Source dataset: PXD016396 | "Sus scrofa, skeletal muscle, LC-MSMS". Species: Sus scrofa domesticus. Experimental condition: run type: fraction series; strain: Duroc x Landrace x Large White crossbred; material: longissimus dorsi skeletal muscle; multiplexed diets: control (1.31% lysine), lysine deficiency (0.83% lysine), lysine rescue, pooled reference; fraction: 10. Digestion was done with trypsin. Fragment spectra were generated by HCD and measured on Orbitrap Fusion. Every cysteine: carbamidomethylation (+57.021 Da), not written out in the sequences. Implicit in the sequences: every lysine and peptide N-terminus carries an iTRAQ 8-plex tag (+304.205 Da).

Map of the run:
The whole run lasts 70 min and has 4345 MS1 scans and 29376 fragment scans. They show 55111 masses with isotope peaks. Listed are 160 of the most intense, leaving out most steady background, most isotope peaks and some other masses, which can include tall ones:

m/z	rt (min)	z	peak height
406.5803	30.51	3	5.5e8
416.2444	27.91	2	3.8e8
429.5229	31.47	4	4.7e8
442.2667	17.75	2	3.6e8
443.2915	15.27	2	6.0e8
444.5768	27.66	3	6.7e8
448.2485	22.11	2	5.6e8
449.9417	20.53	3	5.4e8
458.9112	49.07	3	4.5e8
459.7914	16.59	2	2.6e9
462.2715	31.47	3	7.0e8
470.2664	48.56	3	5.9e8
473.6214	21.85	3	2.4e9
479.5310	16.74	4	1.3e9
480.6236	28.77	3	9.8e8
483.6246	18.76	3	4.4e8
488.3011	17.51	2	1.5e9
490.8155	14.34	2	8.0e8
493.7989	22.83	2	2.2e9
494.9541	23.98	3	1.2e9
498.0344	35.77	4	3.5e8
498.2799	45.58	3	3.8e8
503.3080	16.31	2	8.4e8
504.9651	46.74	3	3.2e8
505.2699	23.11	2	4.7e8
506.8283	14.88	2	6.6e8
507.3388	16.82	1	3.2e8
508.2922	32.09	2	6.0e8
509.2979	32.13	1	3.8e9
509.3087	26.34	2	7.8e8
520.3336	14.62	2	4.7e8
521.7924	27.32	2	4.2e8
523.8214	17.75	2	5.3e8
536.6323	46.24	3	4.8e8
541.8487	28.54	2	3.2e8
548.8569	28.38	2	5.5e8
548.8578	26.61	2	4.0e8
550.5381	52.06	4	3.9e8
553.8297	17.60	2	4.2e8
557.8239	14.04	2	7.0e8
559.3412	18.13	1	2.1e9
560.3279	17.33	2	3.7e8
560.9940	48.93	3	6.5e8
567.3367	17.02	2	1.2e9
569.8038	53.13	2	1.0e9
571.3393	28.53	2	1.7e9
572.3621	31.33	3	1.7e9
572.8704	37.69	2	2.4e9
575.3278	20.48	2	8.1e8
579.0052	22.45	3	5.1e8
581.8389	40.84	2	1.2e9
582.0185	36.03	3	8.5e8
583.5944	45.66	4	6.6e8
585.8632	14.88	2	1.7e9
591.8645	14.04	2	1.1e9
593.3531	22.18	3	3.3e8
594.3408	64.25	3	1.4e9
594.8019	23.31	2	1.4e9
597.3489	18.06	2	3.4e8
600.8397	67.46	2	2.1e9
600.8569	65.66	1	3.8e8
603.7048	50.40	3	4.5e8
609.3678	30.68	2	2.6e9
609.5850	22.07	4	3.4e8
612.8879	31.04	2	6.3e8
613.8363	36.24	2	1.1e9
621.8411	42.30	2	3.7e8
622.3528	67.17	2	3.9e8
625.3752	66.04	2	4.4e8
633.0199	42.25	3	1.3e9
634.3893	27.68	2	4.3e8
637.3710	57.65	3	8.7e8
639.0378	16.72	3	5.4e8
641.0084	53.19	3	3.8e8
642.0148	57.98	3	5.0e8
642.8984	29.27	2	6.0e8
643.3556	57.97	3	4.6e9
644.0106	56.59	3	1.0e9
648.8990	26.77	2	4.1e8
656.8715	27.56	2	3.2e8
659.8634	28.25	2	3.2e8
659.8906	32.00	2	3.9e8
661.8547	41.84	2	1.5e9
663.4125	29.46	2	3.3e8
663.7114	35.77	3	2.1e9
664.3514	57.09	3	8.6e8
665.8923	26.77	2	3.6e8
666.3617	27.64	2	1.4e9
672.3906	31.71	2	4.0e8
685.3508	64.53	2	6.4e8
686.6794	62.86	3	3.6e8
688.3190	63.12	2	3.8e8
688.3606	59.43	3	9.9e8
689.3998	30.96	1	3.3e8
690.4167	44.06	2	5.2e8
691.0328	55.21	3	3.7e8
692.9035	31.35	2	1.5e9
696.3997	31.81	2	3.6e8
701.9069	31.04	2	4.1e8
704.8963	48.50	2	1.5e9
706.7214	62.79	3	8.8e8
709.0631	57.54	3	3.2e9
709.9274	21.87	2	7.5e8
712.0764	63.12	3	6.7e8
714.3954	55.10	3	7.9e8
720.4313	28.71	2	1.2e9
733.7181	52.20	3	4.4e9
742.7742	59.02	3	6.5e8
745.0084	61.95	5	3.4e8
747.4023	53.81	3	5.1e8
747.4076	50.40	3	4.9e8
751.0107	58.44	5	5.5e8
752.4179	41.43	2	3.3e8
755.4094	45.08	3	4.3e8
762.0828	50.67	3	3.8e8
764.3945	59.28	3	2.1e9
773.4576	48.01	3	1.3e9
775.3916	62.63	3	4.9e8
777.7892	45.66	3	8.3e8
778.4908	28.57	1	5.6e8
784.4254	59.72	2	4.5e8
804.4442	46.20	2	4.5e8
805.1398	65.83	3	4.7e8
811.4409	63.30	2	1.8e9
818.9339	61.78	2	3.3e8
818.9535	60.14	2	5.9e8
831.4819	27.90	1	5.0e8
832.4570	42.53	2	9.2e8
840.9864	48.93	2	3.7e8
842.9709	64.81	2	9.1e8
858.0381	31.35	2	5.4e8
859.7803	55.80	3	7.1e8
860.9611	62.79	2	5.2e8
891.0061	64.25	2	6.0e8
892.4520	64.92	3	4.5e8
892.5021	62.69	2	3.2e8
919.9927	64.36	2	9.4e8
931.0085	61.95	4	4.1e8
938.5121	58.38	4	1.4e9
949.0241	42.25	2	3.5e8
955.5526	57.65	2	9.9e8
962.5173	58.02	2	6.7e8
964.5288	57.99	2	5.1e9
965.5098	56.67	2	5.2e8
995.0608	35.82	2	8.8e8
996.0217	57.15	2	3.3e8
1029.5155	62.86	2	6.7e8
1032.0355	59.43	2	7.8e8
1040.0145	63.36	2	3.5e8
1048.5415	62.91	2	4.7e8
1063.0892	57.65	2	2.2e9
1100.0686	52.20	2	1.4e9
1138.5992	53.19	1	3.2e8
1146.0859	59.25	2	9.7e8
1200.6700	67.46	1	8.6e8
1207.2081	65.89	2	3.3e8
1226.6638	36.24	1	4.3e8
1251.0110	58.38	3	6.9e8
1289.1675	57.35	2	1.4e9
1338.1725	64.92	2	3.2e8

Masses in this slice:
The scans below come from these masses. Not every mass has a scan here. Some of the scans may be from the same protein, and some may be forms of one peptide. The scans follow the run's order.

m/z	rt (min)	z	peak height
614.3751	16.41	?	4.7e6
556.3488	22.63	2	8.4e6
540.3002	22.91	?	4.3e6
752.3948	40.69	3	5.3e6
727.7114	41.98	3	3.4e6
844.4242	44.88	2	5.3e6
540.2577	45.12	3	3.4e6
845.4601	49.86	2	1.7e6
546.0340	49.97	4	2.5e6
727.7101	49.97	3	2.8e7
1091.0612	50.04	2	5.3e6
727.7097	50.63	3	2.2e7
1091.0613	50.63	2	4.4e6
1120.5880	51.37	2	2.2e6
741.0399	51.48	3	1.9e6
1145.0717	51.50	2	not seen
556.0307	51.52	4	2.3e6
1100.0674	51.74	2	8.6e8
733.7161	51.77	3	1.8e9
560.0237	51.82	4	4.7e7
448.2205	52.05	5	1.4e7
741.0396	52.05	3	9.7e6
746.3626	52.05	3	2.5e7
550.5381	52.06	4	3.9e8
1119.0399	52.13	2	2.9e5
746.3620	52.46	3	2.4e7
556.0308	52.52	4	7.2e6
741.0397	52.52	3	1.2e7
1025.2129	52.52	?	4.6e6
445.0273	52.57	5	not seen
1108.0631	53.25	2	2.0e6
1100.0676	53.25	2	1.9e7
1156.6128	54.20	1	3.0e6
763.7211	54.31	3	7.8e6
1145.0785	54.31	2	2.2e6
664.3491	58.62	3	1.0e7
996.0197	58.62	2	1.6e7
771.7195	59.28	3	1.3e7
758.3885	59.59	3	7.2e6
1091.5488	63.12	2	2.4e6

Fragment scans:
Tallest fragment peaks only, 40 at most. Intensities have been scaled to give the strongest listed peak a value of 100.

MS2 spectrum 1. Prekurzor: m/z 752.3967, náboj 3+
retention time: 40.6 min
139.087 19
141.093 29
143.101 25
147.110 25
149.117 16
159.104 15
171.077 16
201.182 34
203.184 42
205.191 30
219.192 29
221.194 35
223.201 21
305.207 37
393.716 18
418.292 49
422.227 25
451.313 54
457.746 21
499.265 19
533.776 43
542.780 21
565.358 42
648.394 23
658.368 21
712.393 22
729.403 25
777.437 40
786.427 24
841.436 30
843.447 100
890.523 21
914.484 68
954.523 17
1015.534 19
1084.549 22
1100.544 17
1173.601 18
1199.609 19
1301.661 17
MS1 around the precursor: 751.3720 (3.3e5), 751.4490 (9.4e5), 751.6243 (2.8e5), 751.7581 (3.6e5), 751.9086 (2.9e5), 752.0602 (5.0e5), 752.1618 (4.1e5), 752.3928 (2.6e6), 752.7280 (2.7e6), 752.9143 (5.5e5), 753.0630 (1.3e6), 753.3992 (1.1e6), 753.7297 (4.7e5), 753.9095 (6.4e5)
ID: LEE[-18.0106]AGGATSAQIEM[+15.9949]NK (low); else LE[-18.0106]EAGGATSAQIEM[+15.9949]NK (low)
From: Myosin-1 (MYH1, Q9TV61) (or a close relative)
Ions assigned, taking the likeliest candidate:
ion	m/z
b1	418.292
y1	451.313
y2	565.358
y3-CH4SO	648.394
b3	658.368
y3	712.393
b4	729.403
y4-CH4SO	777.437
b5	786.427
y4	841.436
b6	843.447
y5-CH4SO	890.523
b7	914.484
y5	954.523
b8	1015.534
b9-H2O	1084.549
b10	1173.601
b11	1301.661

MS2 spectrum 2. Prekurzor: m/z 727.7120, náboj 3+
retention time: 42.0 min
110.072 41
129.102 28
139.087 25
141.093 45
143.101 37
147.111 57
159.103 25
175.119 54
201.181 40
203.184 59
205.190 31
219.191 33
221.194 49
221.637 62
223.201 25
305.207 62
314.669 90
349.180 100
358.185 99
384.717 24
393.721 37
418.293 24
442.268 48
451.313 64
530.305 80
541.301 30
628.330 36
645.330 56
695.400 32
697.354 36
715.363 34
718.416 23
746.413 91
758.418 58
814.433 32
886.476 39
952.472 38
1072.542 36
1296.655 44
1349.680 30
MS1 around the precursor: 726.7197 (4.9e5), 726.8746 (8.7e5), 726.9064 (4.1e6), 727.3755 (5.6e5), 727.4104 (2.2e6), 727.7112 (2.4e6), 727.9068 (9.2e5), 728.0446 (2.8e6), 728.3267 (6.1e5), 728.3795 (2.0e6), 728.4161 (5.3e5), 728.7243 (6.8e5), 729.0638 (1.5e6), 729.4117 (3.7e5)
ID: HADSVAE[-18.0106]LGEQIDNLQR (fairly high)
From: Myosin-1 (MYH1, Q9TV61) (or a close relative)
Ions assigned:
ion	m/z
H immonium	110.072
y1	175.119
b1(2+)	221.637
b3(2+)	314.669
b4-H2O(2+)	349.180
b4(2+)	358.185
b1	442.268
y4	530.305
b3	628.330
y5	645.330
b4-H2O	697.354
b4	715.363
y6	758.418
b5	814.433
y7	886.476
y9	1072.542
y11	1296.655
y12-H2O	1349.680

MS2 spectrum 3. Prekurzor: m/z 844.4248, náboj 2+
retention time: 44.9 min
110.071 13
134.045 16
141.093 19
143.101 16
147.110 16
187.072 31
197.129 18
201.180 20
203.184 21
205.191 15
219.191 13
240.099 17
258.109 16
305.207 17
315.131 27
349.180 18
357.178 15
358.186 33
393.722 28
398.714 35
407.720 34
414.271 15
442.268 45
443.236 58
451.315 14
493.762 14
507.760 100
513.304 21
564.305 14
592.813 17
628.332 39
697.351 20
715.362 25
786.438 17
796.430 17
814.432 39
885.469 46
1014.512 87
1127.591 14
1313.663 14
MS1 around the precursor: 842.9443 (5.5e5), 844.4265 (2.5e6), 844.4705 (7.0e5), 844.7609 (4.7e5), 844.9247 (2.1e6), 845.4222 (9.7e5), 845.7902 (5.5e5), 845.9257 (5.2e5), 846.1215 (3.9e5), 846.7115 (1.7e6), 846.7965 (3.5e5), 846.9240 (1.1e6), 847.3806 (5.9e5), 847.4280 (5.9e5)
Compared with scan 2, the neutral mass is about 493.28 Da lighter. Shared peaks include that scan's b1, b3, b4 and b5.
ID: HADSVAELGEQID (high)
From: Myosin-1 (MYH1, Q9TV61) (or a close relative)
Ions assigned:
ion	m/z
H immonium	110.071
y1	134.045
internal AD	187.072
internal EQ-H2O	240.099
internal EQ	258.109
internal GEQ	315.131
y3-H2O	357.178
a1	414.271
b1	442.268
b6(2+)	443.236
b7(2+)	507.760
b2	513.304
b8(2+)	564.305
b9(2+)	592.813
b3	628.332
b4-H2O	697.351
b4	715.362
a5	786.438
b5-H2O	796.430
b5	814.432
b6	885.469
b7	1014.512
b8	1127.591
b10	1313.663

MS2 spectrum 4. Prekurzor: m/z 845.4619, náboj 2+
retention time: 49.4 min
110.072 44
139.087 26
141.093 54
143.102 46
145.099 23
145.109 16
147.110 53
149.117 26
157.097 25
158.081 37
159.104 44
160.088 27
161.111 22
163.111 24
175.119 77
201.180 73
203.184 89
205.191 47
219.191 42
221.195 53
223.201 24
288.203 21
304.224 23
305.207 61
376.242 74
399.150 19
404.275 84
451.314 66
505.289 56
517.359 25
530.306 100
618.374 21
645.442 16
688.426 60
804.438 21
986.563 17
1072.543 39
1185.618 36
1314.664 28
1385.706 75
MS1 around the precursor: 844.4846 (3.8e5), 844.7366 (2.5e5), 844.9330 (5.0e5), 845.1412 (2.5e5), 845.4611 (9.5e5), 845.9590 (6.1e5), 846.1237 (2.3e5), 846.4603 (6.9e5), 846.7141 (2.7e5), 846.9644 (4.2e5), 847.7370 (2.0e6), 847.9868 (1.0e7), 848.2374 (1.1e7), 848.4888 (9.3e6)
Relative to scan 2, this peptide measures about 491.20 Da lighter. The peaks in common include scan 2's y1, y4 and y9.
ID: AELGEQIDNLQR (fairly high)
From: Myosin-1 (MYH1, Q9TV61) (or a close relative)
Ions assigned:
ion	m/z
y1	175.119
b2	505.289
y4	530.306
b3	618.374
b5	804.438
y9	1072.543
y10	1185.618
y11	1314.664

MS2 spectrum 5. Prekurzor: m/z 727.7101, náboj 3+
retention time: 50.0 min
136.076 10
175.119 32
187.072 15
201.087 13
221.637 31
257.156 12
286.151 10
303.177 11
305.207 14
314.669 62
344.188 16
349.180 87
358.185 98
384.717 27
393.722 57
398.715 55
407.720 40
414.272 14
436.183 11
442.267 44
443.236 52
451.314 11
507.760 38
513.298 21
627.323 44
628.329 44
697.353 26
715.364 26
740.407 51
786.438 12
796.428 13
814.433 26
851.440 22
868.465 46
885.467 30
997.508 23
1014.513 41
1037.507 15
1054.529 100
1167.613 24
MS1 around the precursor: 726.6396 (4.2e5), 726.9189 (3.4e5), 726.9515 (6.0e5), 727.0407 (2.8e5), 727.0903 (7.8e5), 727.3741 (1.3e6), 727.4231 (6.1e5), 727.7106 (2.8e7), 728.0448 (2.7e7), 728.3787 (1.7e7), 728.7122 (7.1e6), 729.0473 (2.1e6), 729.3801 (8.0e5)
The same precursor as scan 2, but 8 min later. A modification may sit on another residue here, which would move the fragments between the two sites. The peaks in common include scan 2's b1, b1(2+), b3, b3(2+), b4, b4(2+), b5 and y1.
ID: HADSVAELGEQID[-18.0106]NLQR (fairly high)
From: Myosin-1 (MYH1, Q9TV61) (or a close relative)
Ions assigned:
ion	m/z
y1	175.119
internal AD	187.072
internal AE	201.087
b1(2+)	221.637
b2(2+)	257.156
y2-NH3	286.151
y2	303.177
b3(2+)	314.669
b4-H2O(2+)	349.180
b4(2+)	358.185
b5-H2O(2+)	398.715
b5(2+)	407.720
a1	414.272
b1	442.267
b6(2+)	443.236
b7(2+)	507.760
y5	627.323
b3	628.329
b4-H2O	697.353
b4	715.364
y6	740.407
a5	786.438
b5-H2O	796.428
b5	814.433
y7-NH3	851.440
y7	868.465
b6	885.467
y8	997.508
b7	1014.513
y9-NH3	1037.507
y9	1054.529
y10	1167.613

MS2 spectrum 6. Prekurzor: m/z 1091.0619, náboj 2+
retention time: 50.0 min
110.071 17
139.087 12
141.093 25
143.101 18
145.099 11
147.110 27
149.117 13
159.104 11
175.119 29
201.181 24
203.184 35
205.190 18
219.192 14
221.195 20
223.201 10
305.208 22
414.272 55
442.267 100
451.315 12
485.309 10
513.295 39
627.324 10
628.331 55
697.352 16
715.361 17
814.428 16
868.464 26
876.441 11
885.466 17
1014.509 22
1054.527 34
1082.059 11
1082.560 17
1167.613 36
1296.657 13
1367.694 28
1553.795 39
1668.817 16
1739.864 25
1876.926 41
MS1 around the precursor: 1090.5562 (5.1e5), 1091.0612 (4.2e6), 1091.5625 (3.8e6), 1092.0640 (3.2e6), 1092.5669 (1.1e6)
The same neutral mass as scan 5, in a different charge state and at about the same time. Shared peaks include scan 5's b5, b6, b7, y1, y5, y7, y9 and y10.
ID: HADSVAELGEQID[-18.0106]NLQR (fairly high)
From: Myosin-1 (MYH1, Q9TV61) (or a close relative)
Ions assigned:
ion	m/z
H immonium	110.071
y1	175.119
a1	414.272
b1	442.267
a2	485.309
y5	627.324
b3	628.331
b4-H2O	697.352
b4	715.361
b5	814.428
y7	868.464
b6	885.466
b7	1014.509
y9	1054.527
p-H2O(2+)	1082.059
p-NH3(2+)	1082.560
y10	1167.613
y11	1296.657
y12	1367.694
y14	1553.795
y15	1668.817
y16	1739.864

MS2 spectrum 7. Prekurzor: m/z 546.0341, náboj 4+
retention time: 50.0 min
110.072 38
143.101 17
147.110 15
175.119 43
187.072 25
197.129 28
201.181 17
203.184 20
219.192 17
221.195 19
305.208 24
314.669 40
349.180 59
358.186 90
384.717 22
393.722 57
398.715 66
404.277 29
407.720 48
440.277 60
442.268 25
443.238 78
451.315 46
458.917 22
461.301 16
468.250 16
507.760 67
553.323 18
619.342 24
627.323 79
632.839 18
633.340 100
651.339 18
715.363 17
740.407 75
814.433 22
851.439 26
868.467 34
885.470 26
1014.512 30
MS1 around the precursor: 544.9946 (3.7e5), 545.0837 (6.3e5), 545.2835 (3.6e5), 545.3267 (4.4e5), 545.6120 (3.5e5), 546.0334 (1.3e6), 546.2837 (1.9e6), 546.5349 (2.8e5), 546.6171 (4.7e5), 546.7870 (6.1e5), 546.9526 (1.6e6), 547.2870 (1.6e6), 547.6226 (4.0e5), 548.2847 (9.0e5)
Same neutral mass as scan 5, in a different charge state and at about the same time. The peaks in common include that scan's b6, b6(2+), b7, b7(2+), y1, y5, y6 and y7.
ID: HADSVAELGEQID[-18.0106]NLQR (fairly high)
From: Myosin-1 (MYH1, Q9TV61) (or a close relative)
Ions assigned:
ion	m/z
H immonium	110.072
y1	175.119
internal AD	187.072
b3(2+)	314.669
b4-H2O(2+)	349.180
b4(2+)	358.186
b5-H2O(2+)	398.715
b5(2+)	407.720
b1	442.268
b6(2+)	443.238
b7(2+)	507.760
y5	627.323
b4	715.363
y6	740.407
b5	814.433
y7-NH3	851.439
y7	868.467
b6	885.470
b7	1014.512

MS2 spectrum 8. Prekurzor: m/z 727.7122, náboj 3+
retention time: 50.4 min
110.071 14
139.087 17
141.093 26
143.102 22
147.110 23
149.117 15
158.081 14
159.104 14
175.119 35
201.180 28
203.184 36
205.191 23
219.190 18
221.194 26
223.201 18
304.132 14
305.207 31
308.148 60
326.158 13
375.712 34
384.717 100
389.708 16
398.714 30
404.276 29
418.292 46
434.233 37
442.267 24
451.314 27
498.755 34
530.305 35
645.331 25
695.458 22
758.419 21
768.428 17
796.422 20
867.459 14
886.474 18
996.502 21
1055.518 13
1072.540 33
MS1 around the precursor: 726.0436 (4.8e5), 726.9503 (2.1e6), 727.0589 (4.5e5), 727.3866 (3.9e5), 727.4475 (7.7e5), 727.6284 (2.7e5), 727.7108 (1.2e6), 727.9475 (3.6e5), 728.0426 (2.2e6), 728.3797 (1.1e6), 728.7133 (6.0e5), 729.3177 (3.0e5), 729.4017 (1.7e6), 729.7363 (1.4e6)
The same precursor as scan 2, but 8 min later. A modification may sit on another residue here, which would move the fragments between the two sites. Shared peaks include that scan's b1, y1, y4, y5, y6, y7 and y9.
ID: HAD[-18.0106]SVAELGEQIDNLQR (low); else HADS[-18.0106]VAELGEQIDNLQR (very low)
From: Myosin-1 (MYH1, Q9TV61) (or a close relative)
Ions assigned, taking the likeliest candidate:
ion	m/z
H immonium	110.071
y1	175.119
b5-H2O(2+)	389.708
b5(2+)	398.714
b6(2+)	434.233
b1	442.267
b7(2+)	498.755
y4	530.305
y5	645.331
y6	758.419
a5	768.428
b5	796.422
b6	867.459
y7	886.474
b7	996.502
y9-NH3	1055.518
y9	1072.540

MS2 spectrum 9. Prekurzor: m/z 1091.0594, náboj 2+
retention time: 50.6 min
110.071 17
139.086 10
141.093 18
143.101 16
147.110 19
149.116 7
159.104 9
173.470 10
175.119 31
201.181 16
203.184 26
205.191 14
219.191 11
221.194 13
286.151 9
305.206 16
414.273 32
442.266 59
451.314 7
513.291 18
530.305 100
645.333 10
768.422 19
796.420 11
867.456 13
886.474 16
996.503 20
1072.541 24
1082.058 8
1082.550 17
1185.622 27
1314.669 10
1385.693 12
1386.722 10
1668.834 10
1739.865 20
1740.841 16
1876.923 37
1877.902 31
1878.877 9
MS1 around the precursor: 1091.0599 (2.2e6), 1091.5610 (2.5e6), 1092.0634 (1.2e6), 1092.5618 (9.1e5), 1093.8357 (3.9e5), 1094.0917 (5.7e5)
Same precursor as scan 6. A modification may sit on another residue here, which would move the fragments between the two sites. Shared peaks include that scan's b1, y1, y15 and y16.
ID: HAD[-18.0106]SVAELGEQIDNLQR (low); else HADS[-18.0106]VAELGEQIDNLQR (very low)
From: Myosin-1 (MYH1, Q9TV61) (or a close relative)
Ions assigned, taking the likeliest candidate:
ion	m/z
H immonium	110.071
y1	175.119
y2-NH3	286.151
a1	414.273
b1	442.266
y4	530.305
y5	645.333
b5	796.420
b6	867.456
y7	886.474
b7	996.503
y9	1072.541
p-H2O(2+)	1082.058
p-NH3(2+)	1082.550
y10	1185.622
y11	1314.669
y12	1385.693
y15	1668.834
y16	1739.865

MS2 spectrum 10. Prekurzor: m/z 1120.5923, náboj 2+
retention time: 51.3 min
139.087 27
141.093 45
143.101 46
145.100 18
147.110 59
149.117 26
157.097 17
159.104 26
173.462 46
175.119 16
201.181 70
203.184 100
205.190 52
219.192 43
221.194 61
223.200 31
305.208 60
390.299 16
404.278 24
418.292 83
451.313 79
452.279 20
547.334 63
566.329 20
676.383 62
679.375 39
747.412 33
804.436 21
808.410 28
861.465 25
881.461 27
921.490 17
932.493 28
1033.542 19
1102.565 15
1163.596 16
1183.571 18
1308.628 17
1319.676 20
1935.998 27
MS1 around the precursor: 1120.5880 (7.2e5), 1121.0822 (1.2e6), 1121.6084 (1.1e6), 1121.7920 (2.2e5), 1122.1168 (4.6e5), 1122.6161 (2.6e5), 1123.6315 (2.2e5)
ID: LEEAGGATSAQIEMN[-17.0265]K (medium)
From: Myosin-1 (MYH1, Q9TV61) (or a close relative), if the peptide is right
Ions assigned:
ion	m/z
a1	390.299
b1	418.292
y1	451.313
b2	547.334
b3	676.383
y3	679.375
b4	747.412
b5	804.436
y4	808.410
b6	861.465
y5	921.490
b7	932.493
b8	1033.542
b9-H2O	1102.565
b11	1319.676

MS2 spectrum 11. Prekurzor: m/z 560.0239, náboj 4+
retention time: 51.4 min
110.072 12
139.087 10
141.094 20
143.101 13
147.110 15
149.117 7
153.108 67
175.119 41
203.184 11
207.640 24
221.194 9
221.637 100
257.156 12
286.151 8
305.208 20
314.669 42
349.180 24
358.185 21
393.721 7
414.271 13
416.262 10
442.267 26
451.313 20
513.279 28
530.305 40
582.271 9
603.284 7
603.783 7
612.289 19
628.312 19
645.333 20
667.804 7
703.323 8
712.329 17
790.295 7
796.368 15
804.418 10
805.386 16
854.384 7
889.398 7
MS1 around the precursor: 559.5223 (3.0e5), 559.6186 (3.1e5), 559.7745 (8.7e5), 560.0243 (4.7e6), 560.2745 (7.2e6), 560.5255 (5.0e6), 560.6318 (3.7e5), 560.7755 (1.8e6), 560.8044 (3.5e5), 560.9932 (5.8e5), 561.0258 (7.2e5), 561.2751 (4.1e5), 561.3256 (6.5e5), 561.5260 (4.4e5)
Against scan 2, this peptide measures about 55.95 Da heavier. Shared peaks include scan 2's b1, b1(2+), b3(2+), b4(2+), y1, y4 and y5.
ID: HADSVAELGEQIDNLQR with a potassium ion in place of a proton (+37.956 Da) (unlocalised) (fairly high)
From: Myosin-1 (MYH1, Q9TV61) (or a close relative)
Ions assigned:
ion	m/z
H immonium	110.072
y1	175.119
b1(2+)	221.637
b2(2+)	257.156
y2-NH3	286.151
b3(2+)	314.669
b4-H2O(2+)	349.180
b4(2+)	358.185
a1	414.271
y3	416.262
b1	442.267
y4-NH3	513.279
y4	530.305
y10-H2O(2+)	603.284
y10-NH3(2+)	603.783
y10(2+)	612.289
y5-NH3	628.312
y5	645.333
y11-H2O(2+)	667.804
y12-H2O(2+)	703.323
y12(2+)	712.329
y14-H2O(2+)	796.368
y14(2+)	805.386
b13(2+)	854.384
y16-H2O(2+)	889.398

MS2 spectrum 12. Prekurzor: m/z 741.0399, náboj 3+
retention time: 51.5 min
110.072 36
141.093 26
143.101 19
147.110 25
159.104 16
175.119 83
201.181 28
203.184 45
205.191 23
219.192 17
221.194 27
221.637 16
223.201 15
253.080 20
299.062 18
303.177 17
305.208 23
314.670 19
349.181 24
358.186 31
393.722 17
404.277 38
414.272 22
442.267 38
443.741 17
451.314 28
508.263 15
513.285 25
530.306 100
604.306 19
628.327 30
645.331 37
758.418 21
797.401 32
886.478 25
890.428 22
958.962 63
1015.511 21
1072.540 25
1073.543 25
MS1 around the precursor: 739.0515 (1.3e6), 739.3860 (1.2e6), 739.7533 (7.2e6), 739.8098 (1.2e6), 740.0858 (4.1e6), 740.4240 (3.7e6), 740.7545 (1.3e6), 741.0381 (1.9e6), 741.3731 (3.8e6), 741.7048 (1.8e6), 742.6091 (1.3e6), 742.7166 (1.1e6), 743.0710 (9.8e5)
Against scan 11, the neutral mass is about 15.97 Da lighter. The peaks in common include scan 11's b1, b1(2+), b3(2+), b4(2+), y1, y4 and y5. Shifted by that mass, divided by the ion's charge: that scan's y14(2+) to 797.401.
ID: HADSVAELGEQIDNLQR and a sodium ion in place of a proton (+21.982 Da), position not fixed by the fragments (fairly high)
From: Myosin-1 (MYH1, Q9TV61) (or a close relative)
Ions assigned:
ion	m/z
H immonium	110.072
y1	175.119
b1(2+)	221.637
y2	303.177
b3(2+)	314.670
b4-H2O(2+)	349.181
b4(2+)	358.186
a1	414.272
b1	442.267
y7(2+)	443.741
y8(2+)	508.263
y4-NH3	513.285
y4	530.306
b3	628.327
y5	645.331
y6	758.418
y14(2+)	797.401
y7	886.478
y16(2+)	890.428
y8	1015.511
y9	1072.540
y9 M+1	1073.543

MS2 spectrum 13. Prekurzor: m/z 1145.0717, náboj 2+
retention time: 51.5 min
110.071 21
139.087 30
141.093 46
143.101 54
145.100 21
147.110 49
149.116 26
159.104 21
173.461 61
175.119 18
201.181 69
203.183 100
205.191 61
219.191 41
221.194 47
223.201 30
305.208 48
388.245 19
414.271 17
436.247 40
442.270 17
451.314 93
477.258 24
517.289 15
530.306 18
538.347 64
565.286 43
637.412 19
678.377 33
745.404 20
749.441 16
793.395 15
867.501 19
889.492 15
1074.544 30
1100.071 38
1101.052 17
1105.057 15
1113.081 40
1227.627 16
ID: MEIDD[-18.0106]LASNM[+15.9949]ETVSK (medium)
From: Myosin-1 (MYH1, Q9TV61) (or a close relative), if the peptide is right
Ions assigned:
ion	m/z
tag ion	305.208
b1	436.247
y1	451.314
y2	538.347
b2	565.286
y3	637.412
b3	678.377
b4	793.395
y5	867.501
b7	1074.544

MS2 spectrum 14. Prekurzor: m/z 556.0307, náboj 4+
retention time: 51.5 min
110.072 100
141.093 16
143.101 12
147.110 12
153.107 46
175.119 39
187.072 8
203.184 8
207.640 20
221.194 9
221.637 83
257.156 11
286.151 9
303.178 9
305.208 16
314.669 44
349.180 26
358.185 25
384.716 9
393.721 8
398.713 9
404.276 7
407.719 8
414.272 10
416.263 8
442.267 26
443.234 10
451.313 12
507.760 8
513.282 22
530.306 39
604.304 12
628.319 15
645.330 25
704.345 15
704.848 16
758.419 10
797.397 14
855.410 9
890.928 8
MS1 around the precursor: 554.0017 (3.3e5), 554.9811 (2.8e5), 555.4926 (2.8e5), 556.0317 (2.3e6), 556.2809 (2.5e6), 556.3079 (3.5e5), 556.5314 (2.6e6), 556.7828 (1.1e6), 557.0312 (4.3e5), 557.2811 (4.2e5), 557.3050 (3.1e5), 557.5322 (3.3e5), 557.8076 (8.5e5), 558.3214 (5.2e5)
Same neutral mass as scan 12, in a different charge state and at about the same time. A modification may sit on another residue here, which would move the fragments between the two sites. Recurring here: that scan's b3(2+), b4(2+), y1, y2, y4, y5, y6 and y14(2+).
ID: HADSVAELGEQIDNLQR with a sodium ion in place of a proton (+21.982 Da); the site is not settled (fairly high)
From: Myosin-1 (MYH1, Q9TV61) (or a close relative)
Ions assigned:
ion	m/z
H immonium	110.072
y1	175.119
internal AD	187.072
b1(2+)	221.637
b2(2+)	257.156
y2-NH3	286.151
y2	303.178
b3(2+)	314.669
b4-H2O(2+)	349.180
b4(2+)	358.185
b5-H2O(2+)	398.713
b5(2+)	407.719
a1	414.272
y3	416.263
b1	442.267
b6(2+)	443.234
b7(2+)	507.760
y4-NH3	513.282
y4	530.306
y10(2+)	604.304
y5	645.330
y12(2+)	704.345
y12(2+) M+1	704.848
y6	758.419
y14(2+)	797.397

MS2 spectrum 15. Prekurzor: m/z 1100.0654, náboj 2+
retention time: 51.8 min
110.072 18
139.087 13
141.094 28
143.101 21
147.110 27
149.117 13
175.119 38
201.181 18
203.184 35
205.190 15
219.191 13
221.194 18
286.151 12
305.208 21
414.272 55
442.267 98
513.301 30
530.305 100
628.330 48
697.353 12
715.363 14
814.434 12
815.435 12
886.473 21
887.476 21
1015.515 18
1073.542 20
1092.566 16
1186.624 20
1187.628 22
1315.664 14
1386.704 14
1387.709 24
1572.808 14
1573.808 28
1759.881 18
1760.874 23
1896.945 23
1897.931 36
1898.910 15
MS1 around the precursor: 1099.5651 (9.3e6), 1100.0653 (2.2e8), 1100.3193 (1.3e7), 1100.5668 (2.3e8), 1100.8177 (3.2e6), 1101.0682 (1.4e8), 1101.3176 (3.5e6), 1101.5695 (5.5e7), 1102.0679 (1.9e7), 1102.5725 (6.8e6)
Compared with scan 2, this peptide measures about 18.00 Da heavier. The peaks in common include that scan's b1, b3, b4, b5, y1, y4 and y7.
ID: HADSVAELGEQIDNLQR (high)
From: Myosin-1 (MYH1, Q9TV61) (or a close relative)
Ions assigned:
ion	m/z
H immonium	110.072
y1	175.119
y2-NH3	286.151
a1	414.272
b1	442.267
b2	513.301
y4	530.305
b3	628.330
b4-H2O	697.353
b4	715.363
b5	814.434
b5 M+1	815.435
y7	886.473
y7 M+1	887.476
y8	1015.515
b15	1896.945

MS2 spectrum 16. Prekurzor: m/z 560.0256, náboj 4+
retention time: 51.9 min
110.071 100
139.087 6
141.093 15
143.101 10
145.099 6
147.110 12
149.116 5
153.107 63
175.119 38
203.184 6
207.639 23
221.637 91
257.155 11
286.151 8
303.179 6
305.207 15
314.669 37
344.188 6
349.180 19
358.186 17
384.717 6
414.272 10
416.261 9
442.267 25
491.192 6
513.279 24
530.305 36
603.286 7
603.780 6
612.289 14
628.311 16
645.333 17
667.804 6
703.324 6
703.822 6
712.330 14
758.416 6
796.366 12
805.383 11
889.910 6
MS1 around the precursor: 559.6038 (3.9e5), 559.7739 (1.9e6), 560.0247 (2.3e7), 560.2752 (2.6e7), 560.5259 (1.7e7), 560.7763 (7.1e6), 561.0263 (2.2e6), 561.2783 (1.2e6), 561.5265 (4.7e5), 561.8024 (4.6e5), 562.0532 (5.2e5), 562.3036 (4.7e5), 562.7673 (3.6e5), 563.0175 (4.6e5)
Same precursor as scan 11 and at about the same time. Shared peaks include scan 11's b4(2+), y1, y3, y4, y5, y10(2+), y12(2+) and y14(2+).
ID: HADSVAELGEQIDNLQR and a potassium ion in place of a proton (+37.956 Da), position not fixed by the fragments (fairly high)
From: Myosin-1 (MYH1, Q9TV61) (or a close relative)
Ions assigned:
ion	m/z
H immonium	110.071
y1	175.119
b1(2+)	221.637
b2(2+)	257.155
y2-NH3	286.151
y2	303.179
b3(2+)	314.669
b4-H2O(2+)	349.180
b4(2+)	358.186
a1	414.272
y3	416.261
b1	442.267
y4-NH3	513.279
y4	530.305
y10-H2O(2+)	603.286
y10-NH3(2+)	603.780
y10(2+)	612.289
y5-NH3	628.311
y5	645.333
y11-H2O(2+)	667.804
y12-H2O(2+)	703.324
y12-NH3(2+)	703.822
y12(2+)	712.330
y6	758.416
y14-H2O(2+)	796.366
y14(2+)	805.383
y16-NH3(2+)	889.910

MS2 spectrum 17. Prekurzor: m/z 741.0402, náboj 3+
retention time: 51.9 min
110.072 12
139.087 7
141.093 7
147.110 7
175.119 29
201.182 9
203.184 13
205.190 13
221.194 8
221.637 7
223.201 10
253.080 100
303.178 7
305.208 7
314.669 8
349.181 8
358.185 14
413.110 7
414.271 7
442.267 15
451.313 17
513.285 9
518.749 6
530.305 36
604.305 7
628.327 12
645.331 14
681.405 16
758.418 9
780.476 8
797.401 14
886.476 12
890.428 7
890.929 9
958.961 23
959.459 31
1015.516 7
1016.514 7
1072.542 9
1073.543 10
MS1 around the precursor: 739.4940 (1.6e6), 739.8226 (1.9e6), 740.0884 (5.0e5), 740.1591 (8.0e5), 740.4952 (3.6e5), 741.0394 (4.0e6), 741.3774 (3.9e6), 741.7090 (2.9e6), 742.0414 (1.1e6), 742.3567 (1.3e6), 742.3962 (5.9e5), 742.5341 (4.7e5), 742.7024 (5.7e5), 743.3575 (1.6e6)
Same precursor as scan 12 and at about the same time. The peaks in common include that scan's y4, y5, y6, y7, y8, y9, y14(2+) and y16(2+).
ID: HADSVAELGEQIDNLQR with a sodium ion in place of a proton (+21.982 Da); the site is not settled (fairly high)
From: Myosin-1 (MYH1, Q9TV61) (or a close relative)
Ions assigned:
ion	m/z
H immonium	110.072
y1	175.119
b1(2+)	221.637
y2	303.178
b3(2+)	314.669
b4-H2O(2+)	349.181
b4(2+)	358.185
a1	414.271
b1	442.267
y4-NH3	513.285
b7(2+)	518.749
y4	530.305
b3	628.327
y5	645.331
y6	758.418
y14(2+)	797.401
y7	886.476
y16(2+)	890.428
y16(2+) M+1	890.929
y8	1015.516
y8 M+1	1016.514
y9	1072.542
y9 M+1	1073.543

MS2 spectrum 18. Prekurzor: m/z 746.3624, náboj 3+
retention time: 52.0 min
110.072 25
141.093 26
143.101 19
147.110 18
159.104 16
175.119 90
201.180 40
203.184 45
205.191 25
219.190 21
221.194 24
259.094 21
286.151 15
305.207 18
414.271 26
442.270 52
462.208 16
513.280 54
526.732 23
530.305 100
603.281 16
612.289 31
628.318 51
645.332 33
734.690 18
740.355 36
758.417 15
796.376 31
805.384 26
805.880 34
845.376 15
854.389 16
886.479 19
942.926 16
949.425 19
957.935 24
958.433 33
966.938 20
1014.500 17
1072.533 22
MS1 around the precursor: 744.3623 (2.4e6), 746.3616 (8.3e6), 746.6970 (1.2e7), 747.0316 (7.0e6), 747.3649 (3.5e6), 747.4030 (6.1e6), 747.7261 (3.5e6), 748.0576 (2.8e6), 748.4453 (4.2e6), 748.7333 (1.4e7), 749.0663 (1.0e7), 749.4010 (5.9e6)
The same neutral mass as scan 11, at another charge. A modification may sit on another residue here, which would move the fragments between the two sites. Recurring here: scan 11's b1, b13(2+), y1, y4, y5 and y14(2+).
ID: HADSVAELGEQIDNLQR plus a potassium ion in place of a proton (+37.956 Da), site not determined (fairly high)
From: Myosin-1 (MYH1, Q9TV61) (or a close relative)
Ions assigned:
ion	m/z
H immonium	110.072
y1	175.119
y2-NH3	286.151
a1	414.271
b1	442.270
y4-NH3	513.280
b7(2+)	526.732
y4	530.305
y5	645.332
b11(2+)	740.355
y6	758.417
y14-H2O(2+)	796.376
y14(2+)	805.384
y14(2+) M+1	805.880
b13-H2O(2+)	845.376
b13(2+)	854.389
y7	886.479
y9	1072.533

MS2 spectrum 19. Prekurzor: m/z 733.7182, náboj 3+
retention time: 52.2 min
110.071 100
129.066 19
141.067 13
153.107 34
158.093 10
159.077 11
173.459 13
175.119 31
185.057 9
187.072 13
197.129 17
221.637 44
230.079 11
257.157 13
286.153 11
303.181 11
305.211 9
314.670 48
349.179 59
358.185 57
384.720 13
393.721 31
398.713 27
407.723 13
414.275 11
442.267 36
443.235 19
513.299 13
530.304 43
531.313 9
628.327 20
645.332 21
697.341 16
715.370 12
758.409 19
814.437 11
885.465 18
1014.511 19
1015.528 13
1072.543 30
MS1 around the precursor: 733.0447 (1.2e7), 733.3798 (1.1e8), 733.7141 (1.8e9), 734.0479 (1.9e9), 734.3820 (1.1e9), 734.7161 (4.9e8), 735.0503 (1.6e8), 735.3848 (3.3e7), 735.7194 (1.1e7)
The same neutral mass as scan 15, at another charge and at about the same time. Shared peaks include that scan's b1, b2, b3, b4, b5, y1, y4 and y8.
ID: HADSVAELGEQIDNLQR (high)
From: Myosin-1 (MYH1, Q9TV61) (or a close relative)
Ions assigned:
ion	m/z
H immonium	110.071
y1-NH3	158.093
internal AD-CO	159.077
y1	175.119
internal AD	187.072
b1(2+)	221.637
b2(2+)	257.157
y2-NH3	286.153
y2	303.181
tag ion	305.211
b3(2+)	314.670
b4-H2O(2+)	349.179
b4(2+)	358.185
b5-H2O(2+)	398.713
b5(2+)	407.723
a1	414.275
b1	442.267
b6(2+)	443.235
b2	513.299
y4	530.304
b3	628.327
y5	645.332
b4	715.370
y6	758.409
b5	814.437
b6	885.465
b7	1014.511
y8	1015.528
y9	1072.543

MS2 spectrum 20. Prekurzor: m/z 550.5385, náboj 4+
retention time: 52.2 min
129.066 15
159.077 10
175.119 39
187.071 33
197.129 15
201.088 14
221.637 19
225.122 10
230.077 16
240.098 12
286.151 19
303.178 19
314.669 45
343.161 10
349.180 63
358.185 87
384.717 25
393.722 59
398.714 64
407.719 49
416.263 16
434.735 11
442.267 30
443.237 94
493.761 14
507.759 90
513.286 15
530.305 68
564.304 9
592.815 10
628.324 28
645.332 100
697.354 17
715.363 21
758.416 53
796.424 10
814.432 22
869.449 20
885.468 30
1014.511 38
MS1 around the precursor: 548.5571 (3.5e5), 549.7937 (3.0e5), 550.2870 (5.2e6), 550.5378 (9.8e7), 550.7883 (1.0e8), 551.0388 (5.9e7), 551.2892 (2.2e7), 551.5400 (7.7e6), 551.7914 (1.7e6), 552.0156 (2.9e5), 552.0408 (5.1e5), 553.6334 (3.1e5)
Same neutral mass as scan 19, at another charge and at about the same time. Shared peaks include that scan's b6, b6(2+), b7, y1, y2, y4, y5 and y6.
ID: HADSVAELGEQIDNLQR (high)
From: Myosin-1 (MYH1, Q9TV61) (or a close relative)
Ions assigned:
ion	m/z
internal AD-CO	159.077
y1	175.119
internal AD	187.071
internal AE	201.088
b1(2+)	221.637
internal DN	230.077
y2-NH3	286.151
y2	303.178
b3(2+)	314.669
internal IDN	343.161
b4-H2O(2+)	349.180
b4(2+)	358.185
b5-H2O(2+)	398.714
b5(2+)	407.719
y3	416.263
y7-H2O(2+)	434.735
b1	442.267
b6(2+)	443.237
b7(2+)	507.759
y4-NH3	513.286
y4	530.305
b8(2+)	564.304
b9(2+)	592.815
b3	628.324
y5	645.332
b4-H2O	697.354
b4	715.363
y6	758.416
b5-H2O	796.424
b5	814.432
y7-NH3	869.449
b6	885.468
b7	1014.511

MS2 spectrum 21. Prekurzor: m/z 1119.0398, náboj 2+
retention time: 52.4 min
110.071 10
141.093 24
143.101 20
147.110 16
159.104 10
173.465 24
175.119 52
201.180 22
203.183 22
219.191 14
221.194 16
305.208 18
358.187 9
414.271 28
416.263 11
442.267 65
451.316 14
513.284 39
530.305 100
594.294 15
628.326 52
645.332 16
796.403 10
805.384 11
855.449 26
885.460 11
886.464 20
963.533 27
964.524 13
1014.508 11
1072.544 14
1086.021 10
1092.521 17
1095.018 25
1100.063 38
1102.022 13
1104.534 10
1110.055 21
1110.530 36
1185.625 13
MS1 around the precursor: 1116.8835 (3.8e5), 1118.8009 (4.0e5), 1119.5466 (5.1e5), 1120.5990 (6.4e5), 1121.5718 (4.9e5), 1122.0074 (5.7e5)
ID: unidentified

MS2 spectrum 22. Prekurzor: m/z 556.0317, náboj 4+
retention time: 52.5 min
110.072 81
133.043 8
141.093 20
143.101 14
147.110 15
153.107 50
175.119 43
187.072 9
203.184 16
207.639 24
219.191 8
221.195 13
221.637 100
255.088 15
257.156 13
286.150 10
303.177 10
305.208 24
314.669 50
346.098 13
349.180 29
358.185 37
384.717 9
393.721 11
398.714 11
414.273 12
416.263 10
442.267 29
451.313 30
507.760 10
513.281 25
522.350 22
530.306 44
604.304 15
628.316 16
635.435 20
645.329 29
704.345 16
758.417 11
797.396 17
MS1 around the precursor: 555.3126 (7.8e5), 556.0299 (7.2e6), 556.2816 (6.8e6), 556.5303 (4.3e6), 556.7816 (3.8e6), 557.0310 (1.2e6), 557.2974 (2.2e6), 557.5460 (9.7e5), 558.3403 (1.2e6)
Same neutral mass as scan 12, at another charge. A modification may sit on another residue here, which would move the fragments between the two sites. Recurring here: that scan's b3(2+), b4(2+), y1, y2, y4, y5, y6 and y14(2+).
ID: HADSVAELGEQIDNLQR + a sodium ion in place of a proton (+21.982 Da) (site open) (fairly high)
From: Myosin-1 (MYH1, Q9TV61) (or a close relative)
Ions assigned:
ion	m/z
H immonium	110.072
y1	175.119
internal AD	187.072
b1(2+)	221.637
b2(2+)	257.156
y2-NH3	286.150
y2	303.177
b3(2+)	314.669
b4-H2O(2+)	349.180
b4(2+)	358.185
b5-H2O(2+)	398.714
a1	414.273
y3	416.263
b1	442.267
b7(2+)	507.760
y4-NH3	513.281
y4	530.306
y10(2+)	604.304
y5-NH3	628.316
y5	645.329
y12(2+)	704.345
y6	758.417
y14(2+)	797.396

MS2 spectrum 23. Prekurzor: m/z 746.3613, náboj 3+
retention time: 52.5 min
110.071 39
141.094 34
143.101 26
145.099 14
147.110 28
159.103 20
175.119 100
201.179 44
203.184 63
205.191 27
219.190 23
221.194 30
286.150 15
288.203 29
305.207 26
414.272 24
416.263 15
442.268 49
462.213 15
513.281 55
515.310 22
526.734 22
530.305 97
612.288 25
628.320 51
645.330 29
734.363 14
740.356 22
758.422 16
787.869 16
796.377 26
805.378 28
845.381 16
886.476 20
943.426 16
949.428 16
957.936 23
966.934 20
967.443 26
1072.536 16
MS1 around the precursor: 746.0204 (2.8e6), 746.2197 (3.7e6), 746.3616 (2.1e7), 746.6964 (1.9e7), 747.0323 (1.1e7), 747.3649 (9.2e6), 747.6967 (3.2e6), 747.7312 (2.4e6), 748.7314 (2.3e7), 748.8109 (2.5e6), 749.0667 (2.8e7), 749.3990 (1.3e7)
The same precursor as scan 18 and at about the same time. Shared peaks include that scan's b11(2+), y1, y4, y5, y6, y7, y9 and y14(2+).
ID: HADSVAELGEQIDNLQR with a potassium ion in place of a proton (+37.956 Da) (unlocalised) (fairly high)
From: Myosin-1 (MYH1, Q9TV61) (or a close relative)
Ions assigned:
ion	m/z
H immonium	110.071
y1	175.119
y2-NH3	286.150
a1	414.272
y3	416.263
b1	442.268
y4-NH3	513.281
b7(2+)	526.734
y4	530.305
y5	645.330
b11(2+)	740.356
y6	758.422
b12-H2O(2+)	787.869
y14-H2O(2+)	796.377
y14(2+)	805.378
b13-H2O(2+)	845.381
y7	886.476
y9	1072.536

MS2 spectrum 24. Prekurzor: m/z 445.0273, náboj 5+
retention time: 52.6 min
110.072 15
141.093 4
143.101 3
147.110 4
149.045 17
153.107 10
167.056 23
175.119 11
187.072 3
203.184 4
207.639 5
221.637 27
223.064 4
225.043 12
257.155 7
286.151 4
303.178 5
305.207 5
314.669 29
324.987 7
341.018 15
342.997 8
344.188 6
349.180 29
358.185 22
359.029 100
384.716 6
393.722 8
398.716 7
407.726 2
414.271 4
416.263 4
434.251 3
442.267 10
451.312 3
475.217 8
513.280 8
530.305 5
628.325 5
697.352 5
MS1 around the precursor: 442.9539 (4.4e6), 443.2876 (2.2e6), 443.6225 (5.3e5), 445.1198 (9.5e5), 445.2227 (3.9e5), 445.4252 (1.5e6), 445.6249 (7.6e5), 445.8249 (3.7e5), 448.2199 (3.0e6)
The same neutral mass as scan 17, at another charge. A modification may sit on another residue here, which would move the fragments between the two sites. Recurring here: scan 17's b1, b1(2+), b3, b3(2+), b4(2+), y1, y2 and y4.
ID: HADSVAELGEQIDNLQR, carrying a sodium ion in place of a proton (+21.982 Da) at an undetermined site (fairly high)
From: Myosin-1 (MYH1, Q9TV61) (or a close relative)
Ions assigned:
ion	m/z
H immonium	110.072
y1	175.119
internal AD	187.072
b1(2+)	221.637
b2(2+)	257.155
y2-NH3	286.151
y2	303.178
b3(2+)	314.669
b4-H2O(2+)	349.180
b4(2+)	358.185
b5-H2O(2+)	398.716
b5(2+)	407.726
a1	414.271
y3	416.263
b1	442.267
y4-NH3	513.280
y4	530.305
b3	628.325
b4-H2O	697.352

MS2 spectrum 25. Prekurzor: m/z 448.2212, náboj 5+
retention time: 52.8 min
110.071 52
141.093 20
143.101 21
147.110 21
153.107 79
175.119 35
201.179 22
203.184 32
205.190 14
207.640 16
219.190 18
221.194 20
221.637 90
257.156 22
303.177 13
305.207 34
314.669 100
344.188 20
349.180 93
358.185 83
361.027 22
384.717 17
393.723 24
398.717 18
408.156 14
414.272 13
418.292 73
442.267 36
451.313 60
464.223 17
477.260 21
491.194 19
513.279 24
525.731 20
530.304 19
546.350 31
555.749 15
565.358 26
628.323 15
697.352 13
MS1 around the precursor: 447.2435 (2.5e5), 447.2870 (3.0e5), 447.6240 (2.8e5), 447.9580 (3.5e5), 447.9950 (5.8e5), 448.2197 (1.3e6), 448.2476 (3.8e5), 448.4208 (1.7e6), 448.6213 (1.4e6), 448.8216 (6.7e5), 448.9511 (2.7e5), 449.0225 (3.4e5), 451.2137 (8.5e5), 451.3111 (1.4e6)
The same neutral mass as scan 11, at another charge. A modification may sit on another residue here, which would move the fragments between the two sites. Shared peaks include scan 11's b1, b1(2+), b2(2+), b3(2+), b4(2+), y1 and y4.
ID: HADSVAELGEQIDNLQR + a potassium ion in place of a proton (+37.956 Da) (site open) (fairly high)
From: Myosin-1 (MYH1, Q9TV61) (or a close relative)
Ions assigned:
ion	m/z
H immonium	110.071
y1	175.119
b1(2+)	221.637
b2(2+)	257.156
y2	303.177
b3(2+)	314.669
b4-H2O(2+)	349.180
b4(2+)	358.185
b5-H2O(2+)	398.717
a1	414.272
b1	442.267
y4-NH3	513.279
y4	530.304
y9(2+)	555.749
b3	628.323
b4-H2O	697.352

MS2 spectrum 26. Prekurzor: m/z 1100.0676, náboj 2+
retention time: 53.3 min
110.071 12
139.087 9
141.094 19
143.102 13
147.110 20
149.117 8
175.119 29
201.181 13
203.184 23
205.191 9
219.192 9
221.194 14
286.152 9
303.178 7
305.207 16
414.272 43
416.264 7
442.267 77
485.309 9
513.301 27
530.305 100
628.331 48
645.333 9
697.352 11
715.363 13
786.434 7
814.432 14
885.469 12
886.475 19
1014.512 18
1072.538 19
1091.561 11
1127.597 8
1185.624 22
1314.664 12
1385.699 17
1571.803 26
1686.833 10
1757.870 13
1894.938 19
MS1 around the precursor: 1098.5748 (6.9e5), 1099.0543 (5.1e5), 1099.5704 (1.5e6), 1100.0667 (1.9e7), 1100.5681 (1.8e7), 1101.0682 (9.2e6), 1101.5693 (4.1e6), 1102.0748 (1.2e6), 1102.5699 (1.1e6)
Same neutral mass as scan 20, in a different charge state. The peaks in common include that scan's b5, b6, b7, y1, y2, y3, y4 and y5.
ID: HADSVAELGEQIDNLQR (high)
From: Myosin-1 (MYH1, Q9TV61) (or a close relative)
Ions assigned:
ion	m/z
H immonium	110.071
y1	175.119
y2-NH3	286.152
y2	303.178
a1	414.272
y3	416.264
b1	442.267
a2	485.309
b2	513.301
y4	530.305
b3	628.331
y5	645.333
b4-H2O	697.352
b4	715.363
b5	814.432
b6	885.469
y7	886.475
b7	1014.512
y9	1072.538
p-NH3(2+)	1091.561
b8	1127.597
y10	1185.624
y11	1314.664
y12	1385.699
y14	1571.803
y15	1686.833
y16	1757.870

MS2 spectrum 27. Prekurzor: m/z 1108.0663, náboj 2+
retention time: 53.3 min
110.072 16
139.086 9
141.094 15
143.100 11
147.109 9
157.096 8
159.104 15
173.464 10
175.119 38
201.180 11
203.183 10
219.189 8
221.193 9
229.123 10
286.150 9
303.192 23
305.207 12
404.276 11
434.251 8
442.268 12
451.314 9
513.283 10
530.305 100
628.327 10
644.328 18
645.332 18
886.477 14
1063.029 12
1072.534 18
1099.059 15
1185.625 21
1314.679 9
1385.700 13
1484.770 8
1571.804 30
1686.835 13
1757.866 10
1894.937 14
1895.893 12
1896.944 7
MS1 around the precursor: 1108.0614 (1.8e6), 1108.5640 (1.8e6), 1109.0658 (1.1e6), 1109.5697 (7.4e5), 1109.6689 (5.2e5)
Relative to scan 19, this peptide measures about 15.99 Da heavier. The peaks in common include scan 19's y1, y4, y5 and y9.
ID: H[+15.9949]ADSVAELGEQIDNLQR (medium)
From: Myosin-1 (MYH1, Q9TV61) (or a close relative), if the peptide is right
Ions assigned:
ion	m/z
H immonium	110.072
y1	175.119
y2-NH3	286.150
y4-NH3	513.283
y4	530.305
b3	644.328
y5	645.332
y7	886.477
y9	1072.534
p-H2O(2+)	1099.059
y10	1185.625
y12	1385.700
y13	1484.770
y14	1571.804
y15	1686.835
y16	1757.866
b15-H2O	1894.937

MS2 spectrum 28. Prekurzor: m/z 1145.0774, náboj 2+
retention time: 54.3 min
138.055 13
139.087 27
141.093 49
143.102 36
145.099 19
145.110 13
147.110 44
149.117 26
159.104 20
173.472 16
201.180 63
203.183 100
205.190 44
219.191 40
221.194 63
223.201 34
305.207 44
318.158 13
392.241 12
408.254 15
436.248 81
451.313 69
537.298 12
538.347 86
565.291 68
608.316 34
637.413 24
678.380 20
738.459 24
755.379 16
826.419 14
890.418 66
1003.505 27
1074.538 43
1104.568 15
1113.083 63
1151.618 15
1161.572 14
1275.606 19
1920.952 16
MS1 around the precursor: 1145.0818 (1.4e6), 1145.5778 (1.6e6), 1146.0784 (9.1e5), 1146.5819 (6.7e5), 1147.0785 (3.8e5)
ID: MEID[-18.0106]DLASNM[+15.9949]ETVSK (low); else MEIDD[-18.0106]LASNM[+15.9949]ETVSK (low)
From: Myosin-1 (MYH1, Q9TV61) (or a close relative)
Ions assigned, taking the likeliest candidate:
ion	m/z
a1	408.254
b1	436.248
y1	451.313
a2	537.298
y2	538.347
b2	565.291
y8(2+)	608.316
y3	637.413
b3	678.380
y4	738.459
b5	890.418
b6	1003.505
b7	1074.538
p-CH4SO(2+)	1113.083
y8-CH4SO	1151.618
b8	1161.572
b9	1275.606

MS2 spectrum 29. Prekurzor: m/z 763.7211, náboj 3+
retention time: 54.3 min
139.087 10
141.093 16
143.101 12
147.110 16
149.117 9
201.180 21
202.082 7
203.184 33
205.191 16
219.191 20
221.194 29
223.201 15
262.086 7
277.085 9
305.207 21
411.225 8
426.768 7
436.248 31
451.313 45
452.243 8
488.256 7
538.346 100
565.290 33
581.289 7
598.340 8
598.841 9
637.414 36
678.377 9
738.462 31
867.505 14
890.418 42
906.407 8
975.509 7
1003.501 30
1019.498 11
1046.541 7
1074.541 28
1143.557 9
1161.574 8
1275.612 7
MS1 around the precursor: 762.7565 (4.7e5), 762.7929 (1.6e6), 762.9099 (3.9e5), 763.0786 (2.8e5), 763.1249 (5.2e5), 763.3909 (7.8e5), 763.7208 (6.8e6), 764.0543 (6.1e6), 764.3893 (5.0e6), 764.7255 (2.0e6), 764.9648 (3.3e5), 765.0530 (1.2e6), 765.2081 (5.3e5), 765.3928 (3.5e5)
ID: MEID[-18.0106]DLASNM[+15.9949]ETVSK (low); else MEIDD[-18.0106]LASNM[+15.9949]ETVSK (low)
From: Myosin-1 (MYH1, Q9TV61) (or a close relative)
Ions assigned, taking the likeliest candidate:
ion	m/z
internal SN	202.082
internal NM[+15.9949]	262.086
internal M[+15.9949]E	277.085
b1	436.248
y1	451.313
y2	538.346
b2	565.290
y3	637.414
b3	678.377
y4	738.462
y5	867.505
b5	890.418
a6	975.509
b6	1003.501
a7	1046.541
b7	1074.541
b8-H2O	1143.557
b8	1161.574
b9	1275.612

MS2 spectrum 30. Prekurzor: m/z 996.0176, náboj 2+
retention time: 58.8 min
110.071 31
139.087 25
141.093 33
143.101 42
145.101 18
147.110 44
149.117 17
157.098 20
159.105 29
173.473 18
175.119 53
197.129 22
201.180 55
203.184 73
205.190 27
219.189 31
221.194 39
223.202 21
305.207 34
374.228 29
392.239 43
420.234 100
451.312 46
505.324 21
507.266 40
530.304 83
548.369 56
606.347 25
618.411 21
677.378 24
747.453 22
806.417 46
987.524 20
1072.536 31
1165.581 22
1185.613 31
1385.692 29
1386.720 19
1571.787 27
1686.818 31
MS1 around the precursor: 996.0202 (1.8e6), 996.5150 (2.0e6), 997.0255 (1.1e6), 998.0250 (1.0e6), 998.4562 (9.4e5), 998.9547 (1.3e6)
Against scan 15, the neutral mass is about 208.10 Da lighter. Recurring here: scan 15's y1 and y4. Shifted by that mass: scan 15's b3 to 420.234 (b1 here), b4 to 507.266 (b2 here), b5 to 606.347 (b3 here).
ID: DSVAELGEQIDNLQR (high)
From: Myosin-1 (MYH1, Q9TV61) (or a close relative)
Ions assigned:
ion	m/z
y1	175.119
a1	392.239
b1	420.234
b2	507.266
y4	530.304
b3	606.347
b4	677.378
b5	806.417
p-NH3(2+)	987.524
y9	1072.536
y10	1185.613
y12	1385.692
y14	1571.787

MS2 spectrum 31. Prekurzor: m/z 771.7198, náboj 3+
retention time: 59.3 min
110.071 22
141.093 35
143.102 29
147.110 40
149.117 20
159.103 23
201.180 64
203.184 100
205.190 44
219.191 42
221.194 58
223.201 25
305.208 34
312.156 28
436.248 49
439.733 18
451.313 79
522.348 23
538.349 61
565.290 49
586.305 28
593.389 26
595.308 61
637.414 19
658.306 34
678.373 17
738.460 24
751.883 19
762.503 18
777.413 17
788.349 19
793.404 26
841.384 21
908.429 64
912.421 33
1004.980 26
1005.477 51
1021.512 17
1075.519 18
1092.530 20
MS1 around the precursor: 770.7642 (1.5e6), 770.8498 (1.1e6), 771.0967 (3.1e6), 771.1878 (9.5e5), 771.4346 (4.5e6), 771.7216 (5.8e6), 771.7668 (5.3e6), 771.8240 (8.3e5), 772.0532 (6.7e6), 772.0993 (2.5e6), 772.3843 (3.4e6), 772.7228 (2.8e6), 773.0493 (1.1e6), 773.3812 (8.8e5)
ID: unknown

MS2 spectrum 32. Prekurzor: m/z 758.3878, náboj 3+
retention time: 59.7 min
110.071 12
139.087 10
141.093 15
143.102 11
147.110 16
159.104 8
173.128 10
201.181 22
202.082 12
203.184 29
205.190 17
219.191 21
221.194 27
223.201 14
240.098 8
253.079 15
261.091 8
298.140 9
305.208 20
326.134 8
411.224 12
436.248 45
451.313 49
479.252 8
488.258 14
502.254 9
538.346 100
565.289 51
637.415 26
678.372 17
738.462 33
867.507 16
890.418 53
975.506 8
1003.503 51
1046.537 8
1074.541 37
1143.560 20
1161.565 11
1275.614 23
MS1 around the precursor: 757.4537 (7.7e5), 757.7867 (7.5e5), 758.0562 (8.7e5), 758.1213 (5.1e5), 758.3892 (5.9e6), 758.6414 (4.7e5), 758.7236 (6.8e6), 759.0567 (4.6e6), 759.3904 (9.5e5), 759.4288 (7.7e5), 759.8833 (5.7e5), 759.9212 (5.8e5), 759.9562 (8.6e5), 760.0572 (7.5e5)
ID: MEID[-18.0106]DLASNMETVSK (low); else MEIDD[-18.0106]LASNMETVSK (low)
From: Myosin-1 (MYH1, Q9TV61) (or a close relative)
Ions assigned, taking the likeliest candidate:
ion	m/z
internal SN	202.082
internal ME	261.091
internal ID[-18.0106]D	326.134
b1	436.248
y1	451.313
y2	538.346
b2	565.289
y3	637.415
b3	678.372
y4	738.462
y5	867.507
b5	890.418
a6	975.506
b6	1003.503
a7	1046.537
b7	1074.541
b8-H2O	1143.560
b8	1161.565
b9	1275.614

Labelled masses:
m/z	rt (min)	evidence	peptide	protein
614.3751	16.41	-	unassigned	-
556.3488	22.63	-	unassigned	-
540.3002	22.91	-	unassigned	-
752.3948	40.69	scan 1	LEE[-18.0106]AGGATSAQIEM[+15.9949]NK (site uncertain)	MYH1 (or a close relative)
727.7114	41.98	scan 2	HADSVAE[-18.0106]LGEQIDNLQR	MYH1 (or a close relative)
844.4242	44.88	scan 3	HADSVAELGEQID	MYH1 (or a close relative)
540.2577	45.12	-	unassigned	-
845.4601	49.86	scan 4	AELGEQIDNLQR	MYH1 (or a close relative)
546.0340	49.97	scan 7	HADSVAELGEQID[-18.0106]NLQR	MYH1 (or a close relative)
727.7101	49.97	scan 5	HADSVAELGEQID[-18.0106]NLQR	MYH1 (or a close relative)
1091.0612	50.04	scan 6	HADSVAELGEQID[-18.0106]NLQR	MYH1 (or a close relative)
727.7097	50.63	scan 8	HAD[-18.0106]SVAELGEQIDNLQR (site uncertain)	MYH1 (or a close relative)
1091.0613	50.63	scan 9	HAD[-18.0106]SVAELGEQIDNLQR (site uncertain)	MYH1 (or a close relative)
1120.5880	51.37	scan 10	LEEAGGATSAQIEMN[-17.0265]K (uncertain)	MYH1 (or a close relative), if the peptide is right
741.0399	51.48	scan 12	HADSVAELGEQIDNLQR and a sodium ion in place of a proton (+21.982 Da), position not fixed by the fragments	MYH1 (or a close relative)
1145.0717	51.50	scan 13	MEIDD[-18.0106]LASNM[+15.9949]ETVSK (uncertain)	MYH1 (or a close relative), if the peptide is right
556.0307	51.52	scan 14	HADSVAELGEQIDNLQR and a sodium ion in place of a proton (+21.982 Da), position not fixed by the fragments	MYH1 (or a close relative)
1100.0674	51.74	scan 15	HADSVAELGEQIDNLQR	MYH1 (or a close relative)
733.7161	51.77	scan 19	HADSVAELGEQIDNLQR	MYH1 (or a close relative)
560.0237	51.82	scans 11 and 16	HADSVAELGEQIDNLQR, carrying a potassium ion in place of a proton (+37.956 Da) at an undetermined site	MYH1 (or a close relative)
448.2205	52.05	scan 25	HADSVAELGEQIDNLQR, carrying a potassium ion in place of a proton (+37.956 Da) at an undetermined site	MYH1 (or a close relative)
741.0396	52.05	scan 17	HADSVAELGEQIDNLQR, carrying a sodium ion in place of a proton (+21.982 Da) at an undetermined site	MYH1 (or a close relative)
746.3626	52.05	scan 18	HADSVAELGEQIDNLQR with a potassium ion in place of a proton (+37.956 Da) (unlocalised)	MYH1 (or a close relative)
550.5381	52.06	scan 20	HADSVAELGEQIDNLQR	MYH1 (or a close relative)
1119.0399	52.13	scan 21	unassigned	-
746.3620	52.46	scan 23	HADSVAELGEQIDNLQR + a potassium ion in place of a proton (+37.956 Da) (site open)	MYH1 (or a close relative)
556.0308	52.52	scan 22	HADSVAELGEQIDNLQR and a sodium ion in place of a proton (+21.982 Da), position not fixed by the fragments	MYH1 (or a close relative)
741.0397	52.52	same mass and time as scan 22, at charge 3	HADSVAELGEQIDNLQR + a sodium ion in place of a proton (+21.982 Da) (site open)	MYH1 (or a close relative)
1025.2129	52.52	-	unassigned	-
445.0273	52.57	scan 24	HADSVAELGEQIDNLQR, carrying a sodium ion in place of a proton (+21.982 Da) at an undetermined site	MYH1 (or a close relative)
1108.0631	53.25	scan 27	H[+15.9949]ADSVAELGEQIDNLQR (uncertain)	MYH1 (or a close relative), if the peptide is right
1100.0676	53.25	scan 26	HADSVAELGEQIDNLQR	MYH1 (or a close relative)
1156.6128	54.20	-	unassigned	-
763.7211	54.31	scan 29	MEID[-18.0106]DLASNM[+15.9949]ETVSK (site uncertain)	MYH1 (or a close relative)
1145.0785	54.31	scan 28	MEID[-18.0106]DLASNM[+15.9949]ETVSK (site uncertain)	MYH1 (or a close relative)
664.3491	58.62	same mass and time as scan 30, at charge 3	DSVAELGEQIDNLQR	MYH1 (or a close relative)
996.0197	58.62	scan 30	DSVAELGEQIDNLQR	MYH1 (or a close relative)
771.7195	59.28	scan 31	unassigned	-
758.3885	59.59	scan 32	MEID[-18.0106]DLASNMETVSK (site uncertain)	MYH1 (or a close relative)
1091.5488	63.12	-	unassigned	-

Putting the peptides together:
- Scans 1, 2, 3, 4, 5, 6, 7, 8, 9, 11, 12, 14, 15, 16, 17, 18, 19, 20, 22, 23, 24, 25, 26, 28, 29, 30 and 32: 6 peptides of Myosin-1 (MYH1, Q9TV61). These scans cover residues 1154-1169, 1200-1216 and 1230-1244 of its 1939 residues. Each could also come from a close relative. Scans 10, 13 and 27 may belong here too.